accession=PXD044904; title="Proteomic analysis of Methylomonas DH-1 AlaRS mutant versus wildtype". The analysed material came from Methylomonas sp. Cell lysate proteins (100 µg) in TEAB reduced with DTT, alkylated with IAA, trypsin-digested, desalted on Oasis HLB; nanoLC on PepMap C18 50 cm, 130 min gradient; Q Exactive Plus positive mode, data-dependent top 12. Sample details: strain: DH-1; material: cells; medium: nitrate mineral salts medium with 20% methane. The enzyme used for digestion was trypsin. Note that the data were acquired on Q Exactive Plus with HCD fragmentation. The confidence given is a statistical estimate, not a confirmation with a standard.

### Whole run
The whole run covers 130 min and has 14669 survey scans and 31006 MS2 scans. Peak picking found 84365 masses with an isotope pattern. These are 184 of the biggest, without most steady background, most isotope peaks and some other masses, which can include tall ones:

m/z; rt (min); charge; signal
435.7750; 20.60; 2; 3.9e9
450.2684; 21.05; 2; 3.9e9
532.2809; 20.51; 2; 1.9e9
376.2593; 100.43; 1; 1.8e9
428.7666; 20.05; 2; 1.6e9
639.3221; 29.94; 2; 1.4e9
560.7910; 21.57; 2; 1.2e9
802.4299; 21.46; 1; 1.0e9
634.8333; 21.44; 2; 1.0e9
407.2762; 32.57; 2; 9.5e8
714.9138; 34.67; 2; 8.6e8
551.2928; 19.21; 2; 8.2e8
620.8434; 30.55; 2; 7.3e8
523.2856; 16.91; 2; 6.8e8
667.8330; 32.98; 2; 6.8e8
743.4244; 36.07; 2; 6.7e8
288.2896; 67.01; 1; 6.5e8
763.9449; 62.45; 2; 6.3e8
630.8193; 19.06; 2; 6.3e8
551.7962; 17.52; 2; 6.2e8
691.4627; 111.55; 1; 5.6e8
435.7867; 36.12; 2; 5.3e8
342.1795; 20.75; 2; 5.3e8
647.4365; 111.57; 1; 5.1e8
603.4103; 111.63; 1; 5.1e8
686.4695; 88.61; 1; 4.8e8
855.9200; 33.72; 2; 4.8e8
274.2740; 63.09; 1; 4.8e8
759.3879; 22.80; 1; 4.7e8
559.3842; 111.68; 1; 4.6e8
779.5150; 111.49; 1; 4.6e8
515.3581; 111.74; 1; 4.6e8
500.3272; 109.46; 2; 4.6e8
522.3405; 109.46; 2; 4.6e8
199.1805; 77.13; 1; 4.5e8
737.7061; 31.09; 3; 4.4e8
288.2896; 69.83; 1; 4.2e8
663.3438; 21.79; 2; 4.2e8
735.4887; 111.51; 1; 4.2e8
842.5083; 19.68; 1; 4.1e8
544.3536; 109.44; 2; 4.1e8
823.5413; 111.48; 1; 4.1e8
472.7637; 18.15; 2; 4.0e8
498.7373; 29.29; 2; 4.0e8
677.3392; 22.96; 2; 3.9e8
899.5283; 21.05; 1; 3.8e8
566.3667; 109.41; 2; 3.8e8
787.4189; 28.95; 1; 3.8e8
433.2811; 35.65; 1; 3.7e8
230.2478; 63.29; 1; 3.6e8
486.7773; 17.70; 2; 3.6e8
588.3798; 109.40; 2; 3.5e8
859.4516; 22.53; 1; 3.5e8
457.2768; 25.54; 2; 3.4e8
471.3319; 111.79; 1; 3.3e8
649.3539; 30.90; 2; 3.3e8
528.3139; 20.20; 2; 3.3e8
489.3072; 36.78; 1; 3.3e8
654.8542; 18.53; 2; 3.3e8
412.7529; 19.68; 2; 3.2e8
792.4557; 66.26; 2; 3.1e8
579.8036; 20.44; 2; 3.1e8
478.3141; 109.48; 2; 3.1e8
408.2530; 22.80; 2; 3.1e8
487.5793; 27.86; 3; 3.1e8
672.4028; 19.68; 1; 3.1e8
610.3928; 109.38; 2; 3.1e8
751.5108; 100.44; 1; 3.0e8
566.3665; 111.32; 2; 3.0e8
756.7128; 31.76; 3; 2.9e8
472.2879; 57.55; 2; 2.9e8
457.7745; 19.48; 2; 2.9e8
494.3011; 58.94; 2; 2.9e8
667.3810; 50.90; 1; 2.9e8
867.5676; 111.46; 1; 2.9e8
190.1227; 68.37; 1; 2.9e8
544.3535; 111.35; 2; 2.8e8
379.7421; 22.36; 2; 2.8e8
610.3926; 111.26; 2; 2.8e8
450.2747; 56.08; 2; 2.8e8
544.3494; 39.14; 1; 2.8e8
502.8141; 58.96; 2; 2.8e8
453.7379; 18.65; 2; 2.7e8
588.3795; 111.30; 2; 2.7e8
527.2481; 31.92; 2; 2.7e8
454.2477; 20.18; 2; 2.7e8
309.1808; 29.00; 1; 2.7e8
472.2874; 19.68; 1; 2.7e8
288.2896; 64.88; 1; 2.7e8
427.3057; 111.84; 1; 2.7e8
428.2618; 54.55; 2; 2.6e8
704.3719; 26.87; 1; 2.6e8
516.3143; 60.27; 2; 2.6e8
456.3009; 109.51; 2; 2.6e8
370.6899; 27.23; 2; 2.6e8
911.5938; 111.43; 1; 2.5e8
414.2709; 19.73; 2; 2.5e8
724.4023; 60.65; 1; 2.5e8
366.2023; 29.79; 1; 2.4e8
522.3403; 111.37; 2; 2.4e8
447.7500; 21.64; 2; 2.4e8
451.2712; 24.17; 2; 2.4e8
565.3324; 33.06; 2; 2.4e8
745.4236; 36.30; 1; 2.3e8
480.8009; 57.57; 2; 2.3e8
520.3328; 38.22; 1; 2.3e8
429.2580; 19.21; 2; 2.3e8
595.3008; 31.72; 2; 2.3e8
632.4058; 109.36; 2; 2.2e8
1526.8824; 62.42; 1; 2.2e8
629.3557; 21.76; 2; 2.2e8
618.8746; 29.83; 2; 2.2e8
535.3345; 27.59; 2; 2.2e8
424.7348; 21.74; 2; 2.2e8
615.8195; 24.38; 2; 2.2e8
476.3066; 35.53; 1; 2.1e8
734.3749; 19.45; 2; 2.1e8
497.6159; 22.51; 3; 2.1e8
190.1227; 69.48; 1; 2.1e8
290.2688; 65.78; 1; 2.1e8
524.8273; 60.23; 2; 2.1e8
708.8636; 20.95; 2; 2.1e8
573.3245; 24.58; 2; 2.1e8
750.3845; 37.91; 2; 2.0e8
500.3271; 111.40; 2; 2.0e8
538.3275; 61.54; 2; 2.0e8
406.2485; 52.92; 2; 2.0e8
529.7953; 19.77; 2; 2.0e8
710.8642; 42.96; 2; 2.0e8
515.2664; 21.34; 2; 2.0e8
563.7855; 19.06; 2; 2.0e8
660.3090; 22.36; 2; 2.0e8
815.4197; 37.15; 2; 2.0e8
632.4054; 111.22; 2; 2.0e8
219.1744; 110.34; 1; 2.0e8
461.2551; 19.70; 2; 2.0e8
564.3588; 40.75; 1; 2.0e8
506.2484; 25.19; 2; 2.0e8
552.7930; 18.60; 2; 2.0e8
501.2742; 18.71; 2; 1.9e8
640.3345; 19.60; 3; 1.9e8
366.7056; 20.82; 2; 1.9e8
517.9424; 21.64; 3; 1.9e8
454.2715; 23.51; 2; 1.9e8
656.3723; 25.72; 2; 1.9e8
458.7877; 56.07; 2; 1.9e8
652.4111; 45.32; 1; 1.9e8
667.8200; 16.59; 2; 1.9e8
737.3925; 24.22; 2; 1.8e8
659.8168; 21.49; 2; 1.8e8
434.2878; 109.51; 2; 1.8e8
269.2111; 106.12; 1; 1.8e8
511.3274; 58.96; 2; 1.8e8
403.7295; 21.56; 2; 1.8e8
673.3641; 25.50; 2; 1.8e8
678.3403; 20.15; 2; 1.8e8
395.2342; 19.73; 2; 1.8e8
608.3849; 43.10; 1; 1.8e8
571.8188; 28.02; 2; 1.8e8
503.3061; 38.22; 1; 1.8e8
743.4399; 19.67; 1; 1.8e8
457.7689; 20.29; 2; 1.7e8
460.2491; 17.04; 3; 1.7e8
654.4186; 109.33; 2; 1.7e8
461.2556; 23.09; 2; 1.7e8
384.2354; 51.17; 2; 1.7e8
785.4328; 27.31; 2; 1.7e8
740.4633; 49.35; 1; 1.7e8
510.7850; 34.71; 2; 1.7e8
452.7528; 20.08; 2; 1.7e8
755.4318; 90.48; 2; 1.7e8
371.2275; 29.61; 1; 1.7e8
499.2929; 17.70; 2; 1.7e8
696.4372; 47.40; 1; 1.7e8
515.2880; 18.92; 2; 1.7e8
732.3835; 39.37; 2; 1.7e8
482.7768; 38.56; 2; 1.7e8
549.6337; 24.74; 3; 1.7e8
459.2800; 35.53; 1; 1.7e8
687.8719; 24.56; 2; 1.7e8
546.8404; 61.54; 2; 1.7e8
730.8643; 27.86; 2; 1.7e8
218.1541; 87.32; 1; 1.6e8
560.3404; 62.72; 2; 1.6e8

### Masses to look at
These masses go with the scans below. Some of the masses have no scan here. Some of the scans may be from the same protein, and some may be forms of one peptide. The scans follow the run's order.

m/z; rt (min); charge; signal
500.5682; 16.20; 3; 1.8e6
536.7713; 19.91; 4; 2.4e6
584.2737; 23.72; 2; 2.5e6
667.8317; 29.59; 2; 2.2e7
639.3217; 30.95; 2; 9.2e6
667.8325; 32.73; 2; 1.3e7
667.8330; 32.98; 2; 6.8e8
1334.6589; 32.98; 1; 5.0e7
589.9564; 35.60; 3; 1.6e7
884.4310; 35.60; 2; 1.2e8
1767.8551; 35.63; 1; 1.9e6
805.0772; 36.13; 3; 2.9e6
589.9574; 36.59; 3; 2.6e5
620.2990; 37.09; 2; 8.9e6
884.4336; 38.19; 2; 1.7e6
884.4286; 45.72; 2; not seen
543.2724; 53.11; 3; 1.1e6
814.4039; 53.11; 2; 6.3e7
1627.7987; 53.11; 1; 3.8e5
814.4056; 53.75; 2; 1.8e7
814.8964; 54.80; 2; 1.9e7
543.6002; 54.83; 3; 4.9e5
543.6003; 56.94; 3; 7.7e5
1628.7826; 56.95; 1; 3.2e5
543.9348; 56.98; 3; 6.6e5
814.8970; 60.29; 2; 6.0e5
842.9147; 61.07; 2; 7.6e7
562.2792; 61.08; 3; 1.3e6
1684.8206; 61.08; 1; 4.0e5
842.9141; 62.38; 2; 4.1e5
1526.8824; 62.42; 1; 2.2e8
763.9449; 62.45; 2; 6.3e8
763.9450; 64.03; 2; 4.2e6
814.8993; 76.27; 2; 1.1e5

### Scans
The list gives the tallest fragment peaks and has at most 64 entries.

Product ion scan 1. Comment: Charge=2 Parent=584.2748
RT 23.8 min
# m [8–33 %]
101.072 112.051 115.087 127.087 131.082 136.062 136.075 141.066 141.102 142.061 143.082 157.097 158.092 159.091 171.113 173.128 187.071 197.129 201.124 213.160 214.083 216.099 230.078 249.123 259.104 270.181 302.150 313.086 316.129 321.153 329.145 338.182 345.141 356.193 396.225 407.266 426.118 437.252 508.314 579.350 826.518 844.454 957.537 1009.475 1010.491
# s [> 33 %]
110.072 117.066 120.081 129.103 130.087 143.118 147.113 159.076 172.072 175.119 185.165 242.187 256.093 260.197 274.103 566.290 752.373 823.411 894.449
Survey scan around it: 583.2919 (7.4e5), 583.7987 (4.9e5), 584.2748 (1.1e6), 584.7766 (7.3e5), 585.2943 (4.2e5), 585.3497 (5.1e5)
Top hit: ASDAAWEVYR
Match probability: 99%
Assignments:
a2: 131.08
imm(Y): 136.08
b2-H2O: 141.07
y1-NH3: 158.09
b2: 159.08
imm(W): 159.09
y1: 175.12
b3-H2O: 256.09
b3: 274.10
y2-NH3: 321.15
y2: 338.18
b4: 345.14
y3: 437.25
y4: 566.29
y5: 752.37
y6: 823.41
y7: 894.45
y8: 1009.48

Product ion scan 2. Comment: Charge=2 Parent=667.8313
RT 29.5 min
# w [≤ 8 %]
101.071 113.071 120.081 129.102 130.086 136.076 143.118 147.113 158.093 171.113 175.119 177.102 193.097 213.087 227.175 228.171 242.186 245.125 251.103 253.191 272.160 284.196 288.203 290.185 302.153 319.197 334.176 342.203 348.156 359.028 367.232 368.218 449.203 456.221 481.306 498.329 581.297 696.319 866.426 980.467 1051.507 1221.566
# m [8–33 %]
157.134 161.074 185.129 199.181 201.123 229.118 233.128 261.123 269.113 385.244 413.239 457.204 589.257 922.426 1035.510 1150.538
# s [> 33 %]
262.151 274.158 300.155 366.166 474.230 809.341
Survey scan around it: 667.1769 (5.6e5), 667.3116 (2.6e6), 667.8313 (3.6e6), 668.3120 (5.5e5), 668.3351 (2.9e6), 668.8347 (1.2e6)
Top hit: LADLIYD(cam)PDSR
Match probability: 30%
Assignments:
imm(Y): 136.08
a2: 157.13
y1-NH3: 158.09
y1: 175.12
b2: 185.13
int. LI-CO: 199.18
int. DL-CO: 201.12
int. PD: 213.09
int. LI: 227.18
int. DL: 229.12
y2-NH3: 245.13
y2: 262.15
a3: 272.16
b3: 300.16
int. DLI: 342.20
a4: 385.24
b4: 413.24
int. IYD(cam): 449.20
y4-H2O: 456.22
y4-NH3: 457.20
y4: 474.23
y6: 809.34
y7: 922.43
y8: 1035.51
y9: 1150.54
y10: 1221.57

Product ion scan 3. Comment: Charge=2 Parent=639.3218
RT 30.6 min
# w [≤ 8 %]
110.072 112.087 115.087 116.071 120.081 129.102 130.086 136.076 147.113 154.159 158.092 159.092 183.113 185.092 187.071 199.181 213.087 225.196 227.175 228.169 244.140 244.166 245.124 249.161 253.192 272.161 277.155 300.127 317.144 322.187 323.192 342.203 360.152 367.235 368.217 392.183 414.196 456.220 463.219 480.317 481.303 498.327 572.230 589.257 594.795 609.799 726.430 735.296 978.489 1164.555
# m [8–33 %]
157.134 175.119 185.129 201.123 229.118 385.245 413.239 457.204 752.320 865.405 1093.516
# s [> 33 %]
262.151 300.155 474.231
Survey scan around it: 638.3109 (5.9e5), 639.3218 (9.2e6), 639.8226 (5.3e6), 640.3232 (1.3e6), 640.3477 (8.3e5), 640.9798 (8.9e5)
Top hit: LADLIYDPDSR
Match probability: 99%
Assignments:
imm(R-NH3): 112.09
imm(Y): 136.08
a2: 157.13
y1-NH3: 158.09
y1: 175.12
int. DP-CO: 185.09
b2: 185.13
int. AD: 187.07
int. LI-CO: 199.18
int. DL-CO: 201.12
int. DP: 213.09
int. LI: 227.18
int. DL: 229.12
y2-H2O: 244.14
y2-NH3: 245.12
int. IY-CO: 249.16
y2: 262.15
a3: 272.16
int. IY: 277.16
b3: 300.16
int. DLI: 342.20
y3-NH3: 360.15
a4: 385.25
int. IYD: 392.18
b4: 413.24
y4-H2O: 456.22
y4-NH3: 457.20
y4: 474.23
y5-NH3: 572.23
y5: 589.26
y6-NH3: 735.30
y6: 752.32
y7: 865.41
y8: 978.49
y9: 1093.52
y10: 1164.56

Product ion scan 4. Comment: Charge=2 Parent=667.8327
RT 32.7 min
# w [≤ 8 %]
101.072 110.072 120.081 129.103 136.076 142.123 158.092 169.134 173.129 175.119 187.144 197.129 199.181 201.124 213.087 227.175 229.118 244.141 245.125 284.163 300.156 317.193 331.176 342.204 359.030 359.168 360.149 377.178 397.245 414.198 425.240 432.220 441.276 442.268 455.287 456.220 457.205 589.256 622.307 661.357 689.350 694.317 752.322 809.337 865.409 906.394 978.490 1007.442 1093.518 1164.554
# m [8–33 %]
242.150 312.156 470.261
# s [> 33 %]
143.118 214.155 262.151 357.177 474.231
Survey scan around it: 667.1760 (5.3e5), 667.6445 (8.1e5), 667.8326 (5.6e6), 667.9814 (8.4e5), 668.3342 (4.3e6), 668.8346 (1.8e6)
Relative to scan 3, this peptide measures about 57.02 Da heavier. The peaks in common include scan 3's y2, y4, y5, y6, y7, y8, y9 and y10. Shifted by that mass: that scan's b2 to 242.15, b3 to 357.18, b4 to 470.26.
Top hit: (cam)-LADLIYDPDSR
Match probability: 90%
Assignments:
imm(Y): 136.08
a1: 143.12
y1-NH3: 158.09
y1: 175.12
int. LI-CO: 199.18
int. DL-CO: 201.12
int. DP: 213.09
a2: 214.16
int. LI: 227.18
int. DL: 229.12
b2: 242.15
y2-H2O: 244.14
y2-NH3: 245.13
y2: 262.15
int. ADL: 300.16
int. DLI: 342.20
b3: 357.18
y3-H2O: 359.17
y3-NH3: 360.15
y3: 377.18
a4: 442.27
y4-H2O: 456.22
y4-NH3: 457.21
b4: 470.26
y4: 474.23
y5: 589.26
y6: 752.32
y7: 865.41
y8: 978.49
y9: 1093.52
y10: 1164.55

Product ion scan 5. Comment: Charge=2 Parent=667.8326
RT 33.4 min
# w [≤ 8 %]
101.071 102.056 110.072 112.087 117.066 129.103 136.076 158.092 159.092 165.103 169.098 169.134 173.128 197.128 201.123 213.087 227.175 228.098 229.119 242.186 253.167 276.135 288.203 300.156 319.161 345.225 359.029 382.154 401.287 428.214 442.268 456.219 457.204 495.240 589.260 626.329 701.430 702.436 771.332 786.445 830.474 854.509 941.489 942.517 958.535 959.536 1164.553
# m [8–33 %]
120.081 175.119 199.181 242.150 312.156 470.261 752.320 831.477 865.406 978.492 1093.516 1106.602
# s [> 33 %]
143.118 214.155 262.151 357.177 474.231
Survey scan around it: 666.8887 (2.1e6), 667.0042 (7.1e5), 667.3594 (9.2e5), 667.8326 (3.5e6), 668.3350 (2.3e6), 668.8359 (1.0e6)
The same precursor as scan 4. Recurring here: scan 4's y2, y4, y5, y6, y7, y8, y9 and y10.
Top hit: (cam)-LADLIYDPDSR
Match probability: 90%
Assignments:
imm(R-NH3): 112.09
imm(Y): 136.08
a1: 143.12
y1-NH3: 158.09
y1: 175.12
int. LI-CO: 199.18
int. DL-CO: 201.12
int. DP: 213.09
a2: 214.16
int. LI: 227.18
int. DL: 229.12
b2: 242.15
y2: 262.15
int. ADL: 300.16
b3: 357.18
a4: 442.27
y4-H2O: 456.22
y4-NH3: 457.20
b4: 470.26
y4: 474.23
y5: 589.26
y6: 752.32
y7: 865.41
y8: 978.49
y9: 1093.52
y10: 1164.55

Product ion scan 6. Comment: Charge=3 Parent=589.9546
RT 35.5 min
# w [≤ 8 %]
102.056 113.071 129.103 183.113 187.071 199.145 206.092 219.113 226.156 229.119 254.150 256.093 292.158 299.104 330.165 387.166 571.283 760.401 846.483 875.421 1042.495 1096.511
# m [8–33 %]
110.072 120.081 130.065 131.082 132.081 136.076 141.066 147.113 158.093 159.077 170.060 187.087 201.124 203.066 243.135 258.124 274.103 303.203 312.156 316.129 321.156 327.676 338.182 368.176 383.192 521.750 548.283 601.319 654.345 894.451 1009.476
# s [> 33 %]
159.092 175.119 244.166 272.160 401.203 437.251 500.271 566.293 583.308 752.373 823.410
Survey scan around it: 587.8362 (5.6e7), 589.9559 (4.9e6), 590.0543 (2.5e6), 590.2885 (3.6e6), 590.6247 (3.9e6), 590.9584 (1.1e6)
Compared with scan 1, the neutral mass is about 600.31 Da heavier. Recurring here: that scan's y1, y2, y3, y4, y5, y6, y7 and y8.
Top hit: (cam)-TIEVTASDAAWEVYR
Match probability: 85%
Assignments:
imm(E): 102.06
a1: 131.08
imm(Y): 136.08
y1-NH3: 158.09
b1: 159.08
imm(W): 159.09
y1: 175.12
int. VT-H2O: 183.11
int. DA: 187.07
int. VT: 201.12
int. SD: 203.07
int. EV: 229.12
int. IE: 243.14
a2: 244.17
b2-H2O: 254.15
int. ASD-H2O: 256.09
int. AW: 258.12
b2: 272.16
int. ASD: 274.10
int. EVT-H2O: 312.16
int. WE: 316.13
y2-NH3: 321.16
int. EVT: 330.17
y2: 338.18
y5-NH3++: 368.18
b3-H2O: 383.19
int. AWE: 387.17
b3: 401.20
y3: 437.25
b4: 500.27
y4-H2O: 548.28
y4: 566.29
b5-H2O: 583.31
b5: 601.32
b6-H2O: 654.35
y5: 752.37
y6: 823.41
y7: 894.45
y8: 1009.48
y9: 1096.51

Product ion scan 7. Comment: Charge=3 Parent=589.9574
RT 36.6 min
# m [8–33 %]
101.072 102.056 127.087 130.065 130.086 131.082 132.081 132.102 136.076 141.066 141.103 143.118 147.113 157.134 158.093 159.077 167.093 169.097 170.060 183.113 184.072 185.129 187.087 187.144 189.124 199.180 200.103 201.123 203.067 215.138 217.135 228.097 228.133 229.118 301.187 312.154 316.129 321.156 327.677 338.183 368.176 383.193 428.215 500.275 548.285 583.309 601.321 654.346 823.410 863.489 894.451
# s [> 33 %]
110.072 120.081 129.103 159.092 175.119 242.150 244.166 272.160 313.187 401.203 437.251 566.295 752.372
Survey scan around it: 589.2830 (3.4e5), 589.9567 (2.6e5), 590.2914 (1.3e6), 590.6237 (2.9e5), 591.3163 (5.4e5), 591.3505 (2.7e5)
Same precursor as scan 6. Recurring here: that scan's b5, y1, y2, y3, y4, y5, y6 and y7.
Top hit: (cam)-TIEVTASDAAWEVYR
Match probability: 85%
Assignments:
imm(E): 102.06
a1: 131.08
imm(Y): 136.08
y1-NH3: 158.09
b1: 159.08
imm(W): 159.09
y1: 175.12
int. VT-H2O: 183.11
int. VT: 201.12
int. SD: 203.07
int. EV: 229.12
a2: 244.17
b2: 272.16
int. WE: 316.13
y2-NH3: 321.16
y2: 338.18
y5-NH3++: 368.18
b3-H2O: 383.19
b3: 401.20
y3: 437.25
b4: 500.28
y4-H2O: 548.29
y4: 566.30
b5-H2O: 583.31
b5: 601.32
b6-H2O: 654.35
y5: 752.37
y6: 823.41
y7: 894.45

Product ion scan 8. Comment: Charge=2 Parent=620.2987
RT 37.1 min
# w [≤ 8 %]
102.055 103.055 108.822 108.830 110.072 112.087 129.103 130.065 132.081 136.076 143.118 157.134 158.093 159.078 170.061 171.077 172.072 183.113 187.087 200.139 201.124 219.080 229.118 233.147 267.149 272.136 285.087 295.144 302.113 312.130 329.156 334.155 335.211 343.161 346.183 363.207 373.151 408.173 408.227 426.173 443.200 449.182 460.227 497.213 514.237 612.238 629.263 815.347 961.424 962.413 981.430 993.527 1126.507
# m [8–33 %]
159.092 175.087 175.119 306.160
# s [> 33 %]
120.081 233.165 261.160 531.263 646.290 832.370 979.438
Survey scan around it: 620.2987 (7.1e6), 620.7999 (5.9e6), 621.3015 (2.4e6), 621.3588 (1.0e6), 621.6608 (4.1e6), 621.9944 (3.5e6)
Top hit: LFFWDANGNR
Match probability: 99%
Assignments:
imm(R-NH3): 112.09
imm(F): 120.08
y1-NH3: 158.09
imm(W): 159.09
int. NG: 172.07
y1: 175.12
a2: 233.17
b2: 261.16
int. FF-CO: 267.15
y2-NH3: 272.14
int. FF: 295.14
int. WD: 302.11
int. FW-CO: 306.16
y3-NH3: 329.16
int. FW: 334.16
y3: 346.18
int. WDA: 373.15
y7-NH3++: 408.17
b3: 408.23
y4-NH3: 443.20
int. FWD: 449.18
y4: 460.23
y5-NH3: 514.24
y5: 531.26
y6-NH3: 629.26
y6: 646.29
y7-NH3: 815.35
y7: 832.37
y8-H2O: 961.42
y8-NH3: 962.41
y8: 979.44
y9: 1126.51

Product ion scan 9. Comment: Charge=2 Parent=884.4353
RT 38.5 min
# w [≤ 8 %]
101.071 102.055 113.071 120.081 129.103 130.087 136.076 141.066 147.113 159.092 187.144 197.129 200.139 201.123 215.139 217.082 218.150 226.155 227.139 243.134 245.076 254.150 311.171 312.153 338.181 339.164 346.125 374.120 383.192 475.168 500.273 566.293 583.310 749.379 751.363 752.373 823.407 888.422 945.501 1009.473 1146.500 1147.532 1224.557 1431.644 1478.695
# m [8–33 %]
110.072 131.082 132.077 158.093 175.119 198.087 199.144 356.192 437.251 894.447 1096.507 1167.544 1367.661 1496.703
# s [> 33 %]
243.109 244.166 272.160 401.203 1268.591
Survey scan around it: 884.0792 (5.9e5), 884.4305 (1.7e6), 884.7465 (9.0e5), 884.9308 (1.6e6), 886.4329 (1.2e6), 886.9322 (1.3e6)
Top hit: (cam)-TIEVTASDAAWEVYR
Match probability: 30%
Assignments:
imm(E): 102.06
a1: 131.08
imm(Y): 136.08
y1-NH3: 158.09
imm(W): 159.09
y1: 175.12
int. VT: 201.12
int. IE-CO: 215.14
int. IE: 243.13
a2: 244.17
b2-H2O: 254.15
b2: 272.16
y2: 338.18
b3-H2O: 383.19
b3: 401.20
y3: 437.25
b4: 500.27
y4: 566.29
b5-H2O: 583.31
y5: 752.37
y6: 823.41
y7: 894.45
y8: 1009.47
y9: 1096.51
y10: 1167.54
y11: 1268.59
y12: 1367.66
y13-H2O: 1478.70
y13: 1496.70

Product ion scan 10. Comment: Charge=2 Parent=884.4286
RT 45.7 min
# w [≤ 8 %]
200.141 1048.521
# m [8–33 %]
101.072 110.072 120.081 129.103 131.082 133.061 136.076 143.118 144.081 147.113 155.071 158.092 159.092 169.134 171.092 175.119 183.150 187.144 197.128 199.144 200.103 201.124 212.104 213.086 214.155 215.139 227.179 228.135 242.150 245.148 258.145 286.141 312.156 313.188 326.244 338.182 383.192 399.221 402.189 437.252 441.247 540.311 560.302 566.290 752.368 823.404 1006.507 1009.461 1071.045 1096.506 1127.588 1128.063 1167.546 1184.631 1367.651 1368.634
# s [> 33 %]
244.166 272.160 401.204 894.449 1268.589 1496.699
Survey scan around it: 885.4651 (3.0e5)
Top hit: (cam)-TIEVTASDAAWEVYR
Match probability: 30%
Could also be: TIE(cam)VTASDAAWEVYR 10%
Assignments (top candidate):
a1: 131.08
imm(Y): 136.08
y1-NH3: 158.09
imm(W): 159.09
y1: 175.12
int. VT: 201.12
a2: 244.17
b2: 272.16
y2: 338.18
b3-H2O: 383.19
b3: 401.20
y3: 437.25
y4: 566.29
y5: 752.37
y6: 823.40
y7: 894.45
y8: 1009.46
y9: 1096.51
y10: 1167.55
y11: 1268.59
y12: 1367.65
y13: 1496.70

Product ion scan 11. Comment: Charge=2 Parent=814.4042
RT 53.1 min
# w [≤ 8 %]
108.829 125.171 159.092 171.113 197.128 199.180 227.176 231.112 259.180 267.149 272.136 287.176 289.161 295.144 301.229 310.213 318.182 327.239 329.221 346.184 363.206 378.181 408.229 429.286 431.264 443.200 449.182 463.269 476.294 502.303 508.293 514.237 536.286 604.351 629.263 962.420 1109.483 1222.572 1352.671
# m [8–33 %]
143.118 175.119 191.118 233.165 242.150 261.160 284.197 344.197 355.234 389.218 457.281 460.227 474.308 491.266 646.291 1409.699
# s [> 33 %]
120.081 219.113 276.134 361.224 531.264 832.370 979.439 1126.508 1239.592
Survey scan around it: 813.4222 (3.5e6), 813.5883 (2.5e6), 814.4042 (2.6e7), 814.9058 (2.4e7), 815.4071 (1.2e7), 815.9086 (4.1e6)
Compared with scan 8, the neutral mass is about 388.21 Da heavier. The peaks in common include scan 8's y1, y3, y4, y5, y6, y7, y8 and y9.
Top hit: FAGLLFFWDANGNR
Match probability: 99%
Assignments:
imm(F): 120.08
int. GL-CO: 143.12
imm(W): 159.09
int. GL: 171.11
y1: 175.12
a2: 191.12
int. LL-CO: 199.18
b2: 219.11
int. LL: 227.18
int. LF-CO: 233.17
int. AGL: 242.15
int. LF: 261.16
int. FF-CO: 267.15
y2-NH3: 272.14
b3: 276.13
int. GLL: 284.20
y2: 289.16
int. FF: 295.14
y3: 346.18
int. AGLL: 355.23
a4: 361.22
b4: 389.22
int. LFF: 408.23
int. GLLF: 431.26
y4-NH3: 443.20
int. FWD: 449.18
y4: 460.23
a5: 474.31
b5: 502.30
y5-NH3: 514.24
y5: 531.26
y6-NH3: 629.26
y6: 646.29
y7: 832.37
y8-NH3: 962.42
y8: 979.44
y9-NH3: 1109.48
y9: 1126.51
y10-NH3: 1222.57
y10: 1239.59
y11: 1352.67
y12: 1409.70

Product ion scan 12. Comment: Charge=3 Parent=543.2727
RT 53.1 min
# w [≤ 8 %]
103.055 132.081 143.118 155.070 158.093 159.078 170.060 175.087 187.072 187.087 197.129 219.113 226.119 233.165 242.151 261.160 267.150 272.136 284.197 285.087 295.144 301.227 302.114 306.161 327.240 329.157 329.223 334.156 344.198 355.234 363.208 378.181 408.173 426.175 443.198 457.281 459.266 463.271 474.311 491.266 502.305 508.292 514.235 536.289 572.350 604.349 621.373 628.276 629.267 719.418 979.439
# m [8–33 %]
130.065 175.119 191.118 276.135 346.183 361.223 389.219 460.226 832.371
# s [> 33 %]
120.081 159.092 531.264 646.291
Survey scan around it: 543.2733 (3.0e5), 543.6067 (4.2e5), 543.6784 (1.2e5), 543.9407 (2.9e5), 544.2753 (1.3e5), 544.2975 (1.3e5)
Same neutral mass as scan 11, in a different charge state and at about the same time. Shared peaks include that scan's b5, y1, y3, y4, y5, y6, y7 and y8.
Top hit: FAGLLFFWDANGNR
Match probability: 99%
Assignments:
imm(F): 120.08
y1-NH3: 158.09
int. DA-CO: 159.08
imm(W): 159.09
y1: 175.12
int. DA: 187.07
a2: 191.12
b2: 219.11
int. LF-CO: 233.17
int. AGL: 242.15
int. LF: 261.16
int. FF-CO: 267.15
y2-NH3: 272.14
b3: 276.14
int. GLL: 284.20
int. FF: 295.14
int. WD: 302.11
int. FW-CO: 306.16
y3-NH3: 329.16
int. FW: 334.16
y3: 346.18
int. AGLL: 355.23
a4: 361.22
b4: 389.22
y7-NH3++: 408.17
y4-NH3: 443.20
y4: 460.23
a5: 474.31
b5: 502.31
y5-NH3: 514.24
y5: 531.26
y6-H2O: 628.28
y6-NH3: 629.27
y6: 646.29
y7: 832.37
y8: 979.44

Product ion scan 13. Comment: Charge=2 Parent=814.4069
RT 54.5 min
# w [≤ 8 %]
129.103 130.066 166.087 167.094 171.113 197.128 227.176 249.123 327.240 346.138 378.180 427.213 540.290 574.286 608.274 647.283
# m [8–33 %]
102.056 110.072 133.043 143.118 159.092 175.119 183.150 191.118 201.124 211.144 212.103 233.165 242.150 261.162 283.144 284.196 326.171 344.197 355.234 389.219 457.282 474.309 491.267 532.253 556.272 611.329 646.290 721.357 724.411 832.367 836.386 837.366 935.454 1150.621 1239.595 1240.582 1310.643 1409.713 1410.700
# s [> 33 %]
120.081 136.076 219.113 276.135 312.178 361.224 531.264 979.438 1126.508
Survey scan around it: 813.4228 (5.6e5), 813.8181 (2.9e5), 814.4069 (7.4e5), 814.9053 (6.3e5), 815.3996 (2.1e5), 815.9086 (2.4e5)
The same neutral mass as scan 12, in a different charge state. Shared peaks include that scan's b2, b3, b4, y1, y5, y6, y7 and y8.
Top hit: FAGLLFFWDANGNR
Match probability: 99%
Assignments:
imm(F): 120.08
int. GL-CO: 143.12
imm(W): 159.09
int. GL: 171.11
y1: 175.12
a2: 191.12
b2: 219.11
int. LL: 227.18
int. LF-CO: 233.17
int. AGL: 242.15
int. LF: 261.16
b3: 276.14
int. GLL: 284.20
int. AGLL: 355.23
a4: 361.22
b4: 389.22
y5: 531.26
y6: 646.29
y7: 832.37
y8: 979.44
y9: 1126.51
y10: 1239.60

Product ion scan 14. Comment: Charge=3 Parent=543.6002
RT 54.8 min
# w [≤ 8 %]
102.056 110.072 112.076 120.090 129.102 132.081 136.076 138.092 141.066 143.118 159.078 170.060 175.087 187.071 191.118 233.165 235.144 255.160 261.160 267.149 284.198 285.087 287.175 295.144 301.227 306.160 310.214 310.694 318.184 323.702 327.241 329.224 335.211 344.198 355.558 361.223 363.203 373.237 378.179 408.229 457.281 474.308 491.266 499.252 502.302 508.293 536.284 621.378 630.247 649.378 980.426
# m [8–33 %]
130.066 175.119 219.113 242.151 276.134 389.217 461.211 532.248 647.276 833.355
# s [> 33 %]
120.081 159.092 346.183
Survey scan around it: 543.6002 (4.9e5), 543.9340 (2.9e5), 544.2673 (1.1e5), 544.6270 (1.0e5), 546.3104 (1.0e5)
Against scan 13, the neutral mass is about 0.98 Da heavier. Recurring here: that scan's b2, b3, b4 and y1. Moved by the same mass: that scan's y5 to 532.25, y6 to 647.28, y7 to 833.36, y8 to 980.43.
Top hit: FAGLLFFWDAN(deam)GNR
Match probability: 99%
Assignments:
imm(F): 120.08
int. DA-CO: 159.08
imm(W): 159.09
y1: 175.12
int. DA: 187.07
a2: 191.12
b2: 219.11
int. LF-CO: 233.17
int. AGL: 242.15
int. LF: 261.16
int. FF-CO: 267.15
b3: 276.13
int. GLL: 284.20
int. FF: 295.14
y3: 346.18
a4: 361.22
b4: 389.22
int. LFF: 408.23
y4: 461.21
a5: 474.31
b5: 502.30
y5: 532.25
a6: 621.38
y6-NH3: 630.25
y6: 647.28
b6: 649.38
y7: 833.36
y8: 980.43

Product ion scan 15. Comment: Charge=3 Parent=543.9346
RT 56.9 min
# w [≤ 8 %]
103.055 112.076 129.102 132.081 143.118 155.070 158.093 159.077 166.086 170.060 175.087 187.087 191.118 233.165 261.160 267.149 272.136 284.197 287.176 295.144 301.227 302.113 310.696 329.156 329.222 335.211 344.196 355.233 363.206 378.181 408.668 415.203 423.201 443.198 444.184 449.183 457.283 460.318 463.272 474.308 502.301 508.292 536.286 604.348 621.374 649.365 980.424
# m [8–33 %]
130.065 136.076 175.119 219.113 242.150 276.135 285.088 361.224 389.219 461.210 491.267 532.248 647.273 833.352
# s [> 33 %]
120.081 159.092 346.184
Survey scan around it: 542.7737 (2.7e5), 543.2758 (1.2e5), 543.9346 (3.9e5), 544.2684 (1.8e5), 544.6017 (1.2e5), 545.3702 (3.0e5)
Top hit: FAGLLFFWDAN(deam)GNR isolated at M+1
Match probability: 90%
Assignments:
imm(F): 120.08
y1-NH3: 158.09
imm(W): 159.09
y1: 175.12
a2: 191.12
b2: 219.11
int. LF-CO: 233.17
int. AGL: 242.15
int. LF: 261.16
int. FF-CO: 267.15
y2-NH3: 272.14
b3: 276.14
int. GLL: 284.20
int. FF: 295.14
int. WD: 302.11
y3-NH3: 329.16
y3: 346.18
int. AGLL: 355.23
a4: 361.22
b4: 389.22
y7-NH3++: 408.67
y4-H2O: 443.20
y4-NH3: 444.18
int. FWD: 449.18
y4: 461.21
a5: 474.31
b5: 502.30
y5: 532.25
a6: 621.37
y6: 647.27
b6: 649.37
y7: 833.35
y8: 980.42

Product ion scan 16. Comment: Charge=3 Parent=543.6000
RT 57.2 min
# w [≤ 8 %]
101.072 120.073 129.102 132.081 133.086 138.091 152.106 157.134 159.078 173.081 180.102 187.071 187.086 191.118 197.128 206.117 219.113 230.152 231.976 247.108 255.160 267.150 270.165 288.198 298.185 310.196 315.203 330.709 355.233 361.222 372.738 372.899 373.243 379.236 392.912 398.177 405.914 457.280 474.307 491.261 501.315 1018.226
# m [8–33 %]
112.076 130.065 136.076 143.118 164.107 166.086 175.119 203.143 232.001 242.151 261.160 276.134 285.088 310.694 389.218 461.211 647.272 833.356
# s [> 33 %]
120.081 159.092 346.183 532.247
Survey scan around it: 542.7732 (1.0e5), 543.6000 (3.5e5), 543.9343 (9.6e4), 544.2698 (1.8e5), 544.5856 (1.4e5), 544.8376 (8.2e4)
Same precursor as scan 14, but 2 min later. Shared peaks include scan 14's b3, b4, y1, y3, y4, y5, y6 and y7.
Top hit: FAGLLFFWDAN(deam)GNR
Match probability: 99%
Assignments:
imm(F): 120.08
int. DA-CO: 159.08
imm(W): 159.09
y1: 175.12
int. DA: 187.07
a2: 191.12
b2: 219.11
int. AGL: 242.15
int. LF: 261.16
b3: 276.13
y3: 346.18
int. AGLL: 355.23
a4: 361.22
b4: 389.22
y4: 461.21
y5: 532.25
y6: 647.27
y7: 833.36

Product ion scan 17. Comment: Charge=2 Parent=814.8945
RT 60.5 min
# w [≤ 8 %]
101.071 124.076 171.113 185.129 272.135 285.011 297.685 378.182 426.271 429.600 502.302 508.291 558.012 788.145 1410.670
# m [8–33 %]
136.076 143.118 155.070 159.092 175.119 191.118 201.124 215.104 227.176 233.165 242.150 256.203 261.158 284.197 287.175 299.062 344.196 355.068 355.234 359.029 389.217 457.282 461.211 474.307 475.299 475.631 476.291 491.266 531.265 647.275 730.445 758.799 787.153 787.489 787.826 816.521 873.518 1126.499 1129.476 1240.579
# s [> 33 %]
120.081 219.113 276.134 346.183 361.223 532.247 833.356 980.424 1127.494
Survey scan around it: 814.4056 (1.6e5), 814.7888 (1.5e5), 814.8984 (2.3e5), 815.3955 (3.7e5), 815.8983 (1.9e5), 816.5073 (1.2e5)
Same neutral mass as scan 16, at another charge, but 3 min later. The peaks in common include that scan's b3, b4, y1, y3, y4, y5, y6 and y7.
Top hit: FAGLLFFWDAN(deam)GNR
Match probability: 99%
Assignments:
imm(F): 120.08
int. GL-CO: 143.12
imm(W): 159.09
int. GL: 171.11
y1: 175.12
a2: 191.12
b2: 219.11
int. LL: 227.18
int. LF-CO: 233.17
int. AGL: 242.15
int. LF: 261.16
y2-NH3: 272.14
b3: 276.13
int. GLL: 284.20
y3: 346.18
int. AGLL: 355.23
a4: 361.22
b4: 389.22
y4: 461.21
a5: 474.31
b5: 502.30
y5: 532.25
y6: 647.28
y7: 833.36
y8: 980.42
y9: 1127.49
y10: 1240.58
y12: 1410.67

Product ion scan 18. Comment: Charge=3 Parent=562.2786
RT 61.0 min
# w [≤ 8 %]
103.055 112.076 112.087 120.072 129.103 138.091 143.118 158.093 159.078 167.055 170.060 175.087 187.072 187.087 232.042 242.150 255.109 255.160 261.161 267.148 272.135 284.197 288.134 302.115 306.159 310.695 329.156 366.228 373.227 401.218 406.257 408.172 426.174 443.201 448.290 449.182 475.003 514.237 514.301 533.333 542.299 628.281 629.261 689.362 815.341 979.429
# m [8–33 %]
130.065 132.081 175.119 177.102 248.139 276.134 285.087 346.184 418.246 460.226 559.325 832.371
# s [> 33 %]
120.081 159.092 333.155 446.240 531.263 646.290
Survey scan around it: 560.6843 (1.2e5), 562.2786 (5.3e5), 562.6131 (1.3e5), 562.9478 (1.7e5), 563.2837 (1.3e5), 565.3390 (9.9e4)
Against scan 13, the neutral mass is about 57.01 Da heavier. The peaks in common include that scan's y1, y5, y6, y7 and y8. Shifted by that mass: that scan's b2 to 276.13, b3 to 333.16, b4 to 446.24.
Top hit: (cam)-FAGLLFFWDANGNR
Match probability: 75%
Assignments:
imm(R-NH3): 112.09
imm(F): 120.08
y1-NH3: 158.09
int. DA-CO: 159.08
imm(W): 159.09
y1: 175.12
a1: 177.10
int. DA: 187.07
int. AGL: 242.15
a2: 248.14
int. LF: 261.16
y2-NH3: 272.14
b2: 276.13
int. GLL: 284.20
int. WD: 302.12
y3-NH3: 329.16
b3: 333.16
y3: 346.18
y7-NH3++: 408.17
a4: 418.25
y4-NH3: 443.20
b4: 446.24
int. FWD: 449.18
y4: 460.23
y5-NH3: 514.24
y5: 531.26
b5: 559.33
y6-H2O: 628.28
y6-NH3: 629.26
y6: 646.29
y7-NH3: 815.34
y7: 832.37
y8: 979.43

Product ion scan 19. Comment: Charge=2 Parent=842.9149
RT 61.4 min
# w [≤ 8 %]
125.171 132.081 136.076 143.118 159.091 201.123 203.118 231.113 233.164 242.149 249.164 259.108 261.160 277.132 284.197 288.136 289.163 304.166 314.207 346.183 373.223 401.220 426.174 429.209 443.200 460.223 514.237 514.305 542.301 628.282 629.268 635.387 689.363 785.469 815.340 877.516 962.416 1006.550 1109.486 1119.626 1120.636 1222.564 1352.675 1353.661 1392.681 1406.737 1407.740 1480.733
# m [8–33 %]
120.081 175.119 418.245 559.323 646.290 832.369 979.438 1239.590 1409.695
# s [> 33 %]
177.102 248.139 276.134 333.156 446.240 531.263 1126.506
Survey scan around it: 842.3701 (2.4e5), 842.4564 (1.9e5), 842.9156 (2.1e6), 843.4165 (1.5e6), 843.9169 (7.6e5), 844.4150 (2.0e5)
Relative to scan 13, the neutral mass is about 57.02 Da heavier. Shared peaks include that scan's y1, y5, y6, y7, y8, y9 and y10. Moved by the same mass: that scan's b2 to 276.13, b3 to 333.16, b4 to 446.24.
Top hit: (cam)-FAGLLFFWDANGNR
Match probability: 85%
Assignments:
imm(F): 120.08
imm(W): 159.09
y1: 175.12
a1: 177.10
int. LF-CO: 233.16
int. AGL: 242.15
a2: 248.14
int. LF: 261.16
b2: 276.13
int. GLL: 284.20
y2: 289.16
b3: 333.16
y3: 346.18
a4: 418.25
y4-NH3: 443.20
b4: 446.24
y4: 460.22
y5-NH3: 514.24
y5: 531.26
b5: 559.32
y6-H2O: 628.28
y6-NH3: 629.27
y6: 646.29
y7-NH3: 815.34
y7: 832.37
y8-NH3: 962.42
y8: 979.44
y9-NH3: 1109.49
y9: 1126.51
y10-NH3: 1222.56
y10: 1239.59
y11: 1352.68
y12-NH3: 1392.68
y12: 1409.70
y13: 1480.73

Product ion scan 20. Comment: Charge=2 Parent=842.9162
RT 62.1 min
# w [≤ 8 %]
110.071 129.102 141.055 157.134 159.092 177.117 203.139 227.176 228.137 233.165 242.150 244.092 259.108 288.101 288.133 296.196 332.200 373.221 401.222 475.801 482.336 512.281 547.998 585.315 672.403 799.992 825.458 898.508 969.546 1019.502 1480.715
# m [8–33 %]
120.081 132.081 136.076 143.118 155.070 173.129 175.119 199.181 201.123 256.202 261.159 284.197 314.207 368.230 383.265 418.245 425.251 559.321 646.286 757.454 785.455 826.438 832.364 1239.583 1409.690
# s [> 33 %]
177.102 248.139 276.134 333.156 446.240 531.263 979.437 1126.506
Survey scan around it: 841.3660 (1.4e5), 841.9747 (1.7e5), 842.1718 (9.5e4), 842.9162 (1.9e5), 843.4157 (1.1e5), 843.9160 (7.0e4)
The same precursor as scan 19. The peaks in common include that scan's y5, y6, y7, y8, y9, y10, y12 and y13.
Top hit: (cam)-FAGLLFFWDANGNR
Match probability: 85%
Assignments:
imm(F): 120.08
imm(W): 159.09
y1: 175.12
a1: 177.10
int. LL-CO: 199.18
int. LL: 227.18
int. LF-CO: 233.17
int. AGL: 242.15
a2: 248.14
int. LF: 261.16
b2: 276.13
int. GLL: 284.20
b3: 333.16
a4: 418.25
b4: 446.24
y5: 531.26
b5: 559.32
y6: 646.29
y7: 832.36
y8: 979.44
y9: 1126.51
y10: 1239.58
y12: 1409.69
y13: 1480.72

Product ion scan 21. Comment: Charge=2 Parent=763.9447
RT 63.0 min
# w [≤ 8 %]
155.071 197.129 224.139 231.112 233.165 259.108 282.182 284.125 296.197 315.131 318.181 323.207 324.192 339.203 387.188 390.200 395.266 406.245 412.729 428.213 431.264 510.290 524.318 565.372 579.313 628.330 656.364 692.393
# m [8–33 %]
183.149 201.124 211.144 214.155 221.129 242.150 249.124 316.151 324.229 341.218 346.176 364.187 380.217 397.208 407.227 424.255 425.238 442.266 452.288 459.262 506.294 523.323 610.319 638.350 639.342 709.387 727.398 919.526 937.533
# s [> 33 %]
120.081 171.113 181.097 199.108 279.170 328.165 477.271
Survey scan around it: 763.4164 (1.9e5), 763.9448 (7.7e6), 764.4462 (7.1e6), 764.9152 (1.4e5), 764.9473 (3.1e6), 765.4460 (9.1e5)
Top hit: QLVTVDAPLIPTFI
Match probability: 99%
Assignments:
imm(F): 120.08
int. PT-CO: 171.11
int. PT-H2O: 181.10
int. PL-CO: 183.15
int. PT: 199.11
int. VT: 201.12
int. PL: 211.14
a2: 214.16
int. TF-CO: 221.13
b2-H2O: 224.14
int. TF-H2O: 231.11
b2: 242.15
int. TF: 249.12
y2: 279.17
int. APL: 282.18
int. DAP: 284.13
int. TVD: 316.15
b3-H2O: 323.21
b3-NH3: 324.19
int. PLI: 324.23
int. PTF-H2O: 328.17
b3: 341.22
int. PTF: 346.18
y3: 380.22
int. TVDA: 387.19
int. APLI: 395.27
int. DAPL: 397.21
b4-H2O: 424.26
b4-NH3: 425.24
b4: 442.27
y4-H2O: 459.26
y4: 477.27
b5-H2O: 523.32
b6-H2O: 638.35
b6: 656.36
b7-H2O: 709.39
b7: 727.40
b9-H2O: 919.53
b9: 937.53

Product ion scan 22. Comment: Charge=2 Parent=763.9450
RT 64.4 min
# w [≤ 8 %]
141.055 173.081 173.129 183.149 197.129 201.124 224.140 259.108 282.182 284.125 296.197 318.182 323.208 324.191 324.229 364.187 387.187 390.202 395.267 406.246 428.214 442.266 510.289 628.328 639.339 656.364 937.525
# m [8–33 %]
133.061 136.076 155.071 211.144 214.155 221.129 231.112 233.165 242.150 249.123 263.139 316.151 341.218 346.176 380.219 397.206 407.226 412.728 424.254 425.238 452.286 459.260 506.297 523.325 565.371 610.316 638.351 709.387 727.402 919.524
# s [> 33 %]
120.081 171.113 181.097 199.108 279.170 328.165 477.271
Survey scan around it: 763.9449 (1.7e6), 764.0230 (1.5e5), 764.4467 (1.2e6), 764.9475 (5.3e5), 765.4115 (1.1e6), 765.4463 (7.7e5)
Same precursor as scan 21. Shared peaks include scan 21's b2, b3, b4, b6, b7, y2, y3 and y4.
Top hit: QLVTVDAPLIPTFI
Match probability: 99%
Assignments:
imm(F): 120.08
int. PT-CO: 171.11
int. VT-CO: 173.13
int. PT-H2O: 181.10
int. PL-CO: 183.15
int. PT: 199.11
int. VT: 201.12
int. PL: 211.14
a2: 214.16
int. TF-CO: 221.13
b2-H2O: 224.14
int. TF-H2O: 231.11
b2: 242.15
int. TF: 249.12
y2: 279.17
int. APL: 282.18
int. DAP: 284.13
int. TVD: 316.15
b3-H2O: 323.21
b3-NH3: 324.19
int. PLI: 324.23
int. PTF-H2O: 328.17
b3: 341.22
int. PTF: 346.18
y3: 380.22
int. TVDA: 387.19
int. APLI: 395.27
int. DAPL: 397.21
b4-H2O: 424.25
b4-NH3: 425.24
b4: 442.27
y4-H2O: 459.26
y4: 477.27
b5-H2O: 523.33
b6-H2O: 638.35
b6-NH3: 639.34
b6: 656.36
b7-H2O: 709.39
b7: 727.40
b9-H2O: 919.52

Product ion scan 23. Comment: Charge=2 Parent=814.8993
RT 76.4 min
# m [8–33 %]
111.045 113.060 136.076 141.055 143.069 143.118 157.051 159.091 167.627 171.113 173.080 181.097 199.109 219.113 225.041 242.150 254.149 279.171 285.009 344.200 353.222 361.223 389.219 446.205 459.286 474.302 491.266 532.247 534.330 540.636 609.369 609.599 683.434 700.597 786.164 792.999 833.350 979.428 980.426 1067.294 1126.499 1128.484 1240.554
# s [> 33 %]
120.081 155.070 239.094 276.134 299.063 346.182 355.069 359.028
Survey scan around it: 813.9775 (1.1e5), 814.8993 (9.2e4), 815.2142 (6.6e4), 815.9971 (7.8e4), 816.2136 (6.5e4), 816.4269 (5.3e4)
The same neutral mass as scan 14, in a different charge state, but 22 min later. Recurring here: that scan's b2, b3, b4, y3, y5, y7 and y8.
Top hit: FAGLLFFWDAN(deam)GNR
Match probability: 98%
Assignments:
imm(F): 120.08
imm(W): 159.09
b2: 219.11
int. AGL: 242.15
b3: 276.13
y3: 346.18
a4: 361.22
b4: 389.22
y5: 532.25
y7: 833.35
y8: 980.43
y10: 1240.55

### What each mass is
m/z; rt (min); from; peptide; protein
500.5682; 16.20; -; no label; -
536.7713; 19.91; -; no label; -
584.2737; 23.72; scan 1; ASDAAWEVYR; Methane monooxygenase/ammonia monooxygenase subunit B (A0A291IPR5)
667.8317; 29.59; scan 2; LADLIYD(cam)PDSR (only a guess); Methane monooxygenase/ammonia monooxygenase subunit B (A0A291IPR5), if the peptide is right
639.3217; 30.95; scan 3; LADLIYDPDSR; Methane monooxygenase/ammonia monooxygenase subunit B (A0A291IPR5)
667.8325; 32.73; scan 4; (cam)-LADLIYDPDSR; Methane monooxygenase/ammonia monooxygenase subunit B (A0A291IPR5)
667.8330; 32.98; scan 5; (cam)-LADLIYDPDSR; Methane monooxygenase/ammonia monooxygenase subunit B (A0A291IPR5)
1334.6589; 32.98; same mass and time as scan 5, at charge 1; (cam)-LADLIYDPDSR; Methane monooxygenase/ammonia monooxygenase subunit B (A0A291IPR5)
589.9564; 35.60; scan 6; (cam)-TIEVTASDAAWEVYR; Methane monooxygenase/ammonia monooxygenase subunit B (A0A291IPR5)
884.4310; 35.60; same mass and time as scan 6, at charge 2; (cam)-TIEVTASDAAWEVYR; Methane monooxygenase/ammonia monooxygenase subunit B (A0A291IPR5)
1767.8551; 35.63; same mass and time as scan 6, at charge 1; (cam)-TIEVTASDAAWEVYR; Methane monooxygenase/ammonia monooxygenase subunit B (A0A291IPR5)
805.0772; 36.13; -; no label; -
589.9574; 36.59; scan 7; (cam)-TIEVTASDAAWEVYR; Methane monooxygenase/ammonia monooxygenase subunit B (A0A291IPR5)
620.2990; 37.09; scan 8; LFFWDANGNR; Methane monooxygenase/ammonia monooxygenase subunit B (A0A291IPR5)
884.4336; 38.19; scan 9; (cam)-TIEVTASDAAWEVYR (only a guess); Methane monooxygenase/ammonia monooxygenase subunit B (A0A291IPR5), if the peptide is right
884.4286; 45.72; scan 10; (cam)-TIEVTASDAAWEVYR (only a guess); Methane monooxygenase/ammonia monooxygenase subunit B (A0A291IPR5), if the peptide is right
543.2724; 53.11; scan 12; FAGLLFFWDANGNR; Methane monooxygenase/ammonia monooxygenase subunit B (A0A291IPR5)
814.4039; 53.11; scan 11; FAGLLFFWDANGNR; Methane monooxygenase/ammonia monooxygenase subunit B (A0A291IPR5)
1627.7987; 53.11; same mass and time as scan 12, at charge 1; FAGLLFFWDANGNR; Methane monooxygenase/ammonia monooxygenase subunit B (A0A291IPR5)
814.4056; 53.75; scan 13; FAGLLFFWDANGNR; Methane monooxygenase/ammonia monooxygenase subunit B (A0A291IPR5)
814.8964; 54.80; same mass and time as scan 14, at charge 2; FAGLLFFWDAN(deam)GNR; Methane monooxygenase/ammonia monooxygenase subunit B (A0A291IPR5)
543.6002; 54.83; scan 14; FAGLLFFWDAN(deam)GNR; Methane monooxygenase/ammonia monooxygenase subunit B (A0A291IPR5)
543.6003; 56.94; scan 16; FAGLLFFWDAN(deam)GNR; Methane monooxygenase/ammonia monooxygenase subunit B (A0A291IPR5)
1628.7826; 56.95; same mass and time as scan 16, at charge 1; FAGLLFFWDAN(deam)GNR; Methane monooxygenase/ammonia monooxygenase subunit B (A0A291IPR5)
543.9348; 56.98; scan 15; FAGLLFFWDAN(deam)GNR isolated at M+1; Methane monooxygenase/ammonia monooxygenase subunit B (A0A291IPR5)
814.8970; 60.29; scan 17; FAGLLFFWDAN(deam)GNR; Methane monooxygenase/ammonia monooxygenase subunit B (A0A291IPR5)
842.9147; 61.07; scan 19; (cam)-FAGLLFFWDANGNR; Methane monooxygenase/ammonia monooxygenase subunit B (A0A291IPR5)
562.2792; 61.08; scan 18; (cam)-FAGLLFFWDANGNR (uncertain); Methane monooxygenase/ammonia monooxygenase subunit B (A0A291IPR5), if the peptide is right
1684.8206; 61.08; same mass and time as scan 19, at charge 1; (cam)-FAGLLFFWDANGNR; Methane monooxygenase/ammonia monooxygenase subunit B (A0A291IPR5)
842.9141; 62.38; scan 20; (cam)-FAGLLFFWDANGNR; Methane monooxygenase/ammonia monooxygenase subunit B (A0A291IPR5)
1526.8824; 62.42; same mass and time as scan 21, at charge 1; QLVTVDAPLIPTFI; Methane monooxygenase/ammonia monooxygenase subunit B (A0A291IPR5)
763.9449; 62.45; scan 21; QLVTVDAPLIPTFI; Methane monooxygenase/ammonia monooxygenase subunit B (A0A291IPR5)
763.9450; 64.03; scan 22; QLVTVDAPLIPTFI; Methane monooxygenase/ammonia monooxygenase subunit B (A0A291IPR5)
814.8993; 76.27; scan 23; FAGLLFFWDAN(deam)GNR; Methane monooxygenase/ammonia monooxygenase subunit B (A0A291IPR5)

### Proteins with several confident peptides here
- Scans 1, 3, 4, 5, 6, 7, 8, 11, 12, 13, 14, 15, 16, 17, 19, 20, 21, 22 and 23: 6 peptides of Methane monooxygenase/ammonia monooxygenase subunit B (A1356_09490, A0A291IPR5, Methylomonas koyamae). These scans cover residues 361-414 of its 414 residues. Scans 2, 9, 10 and 18 may belong here too.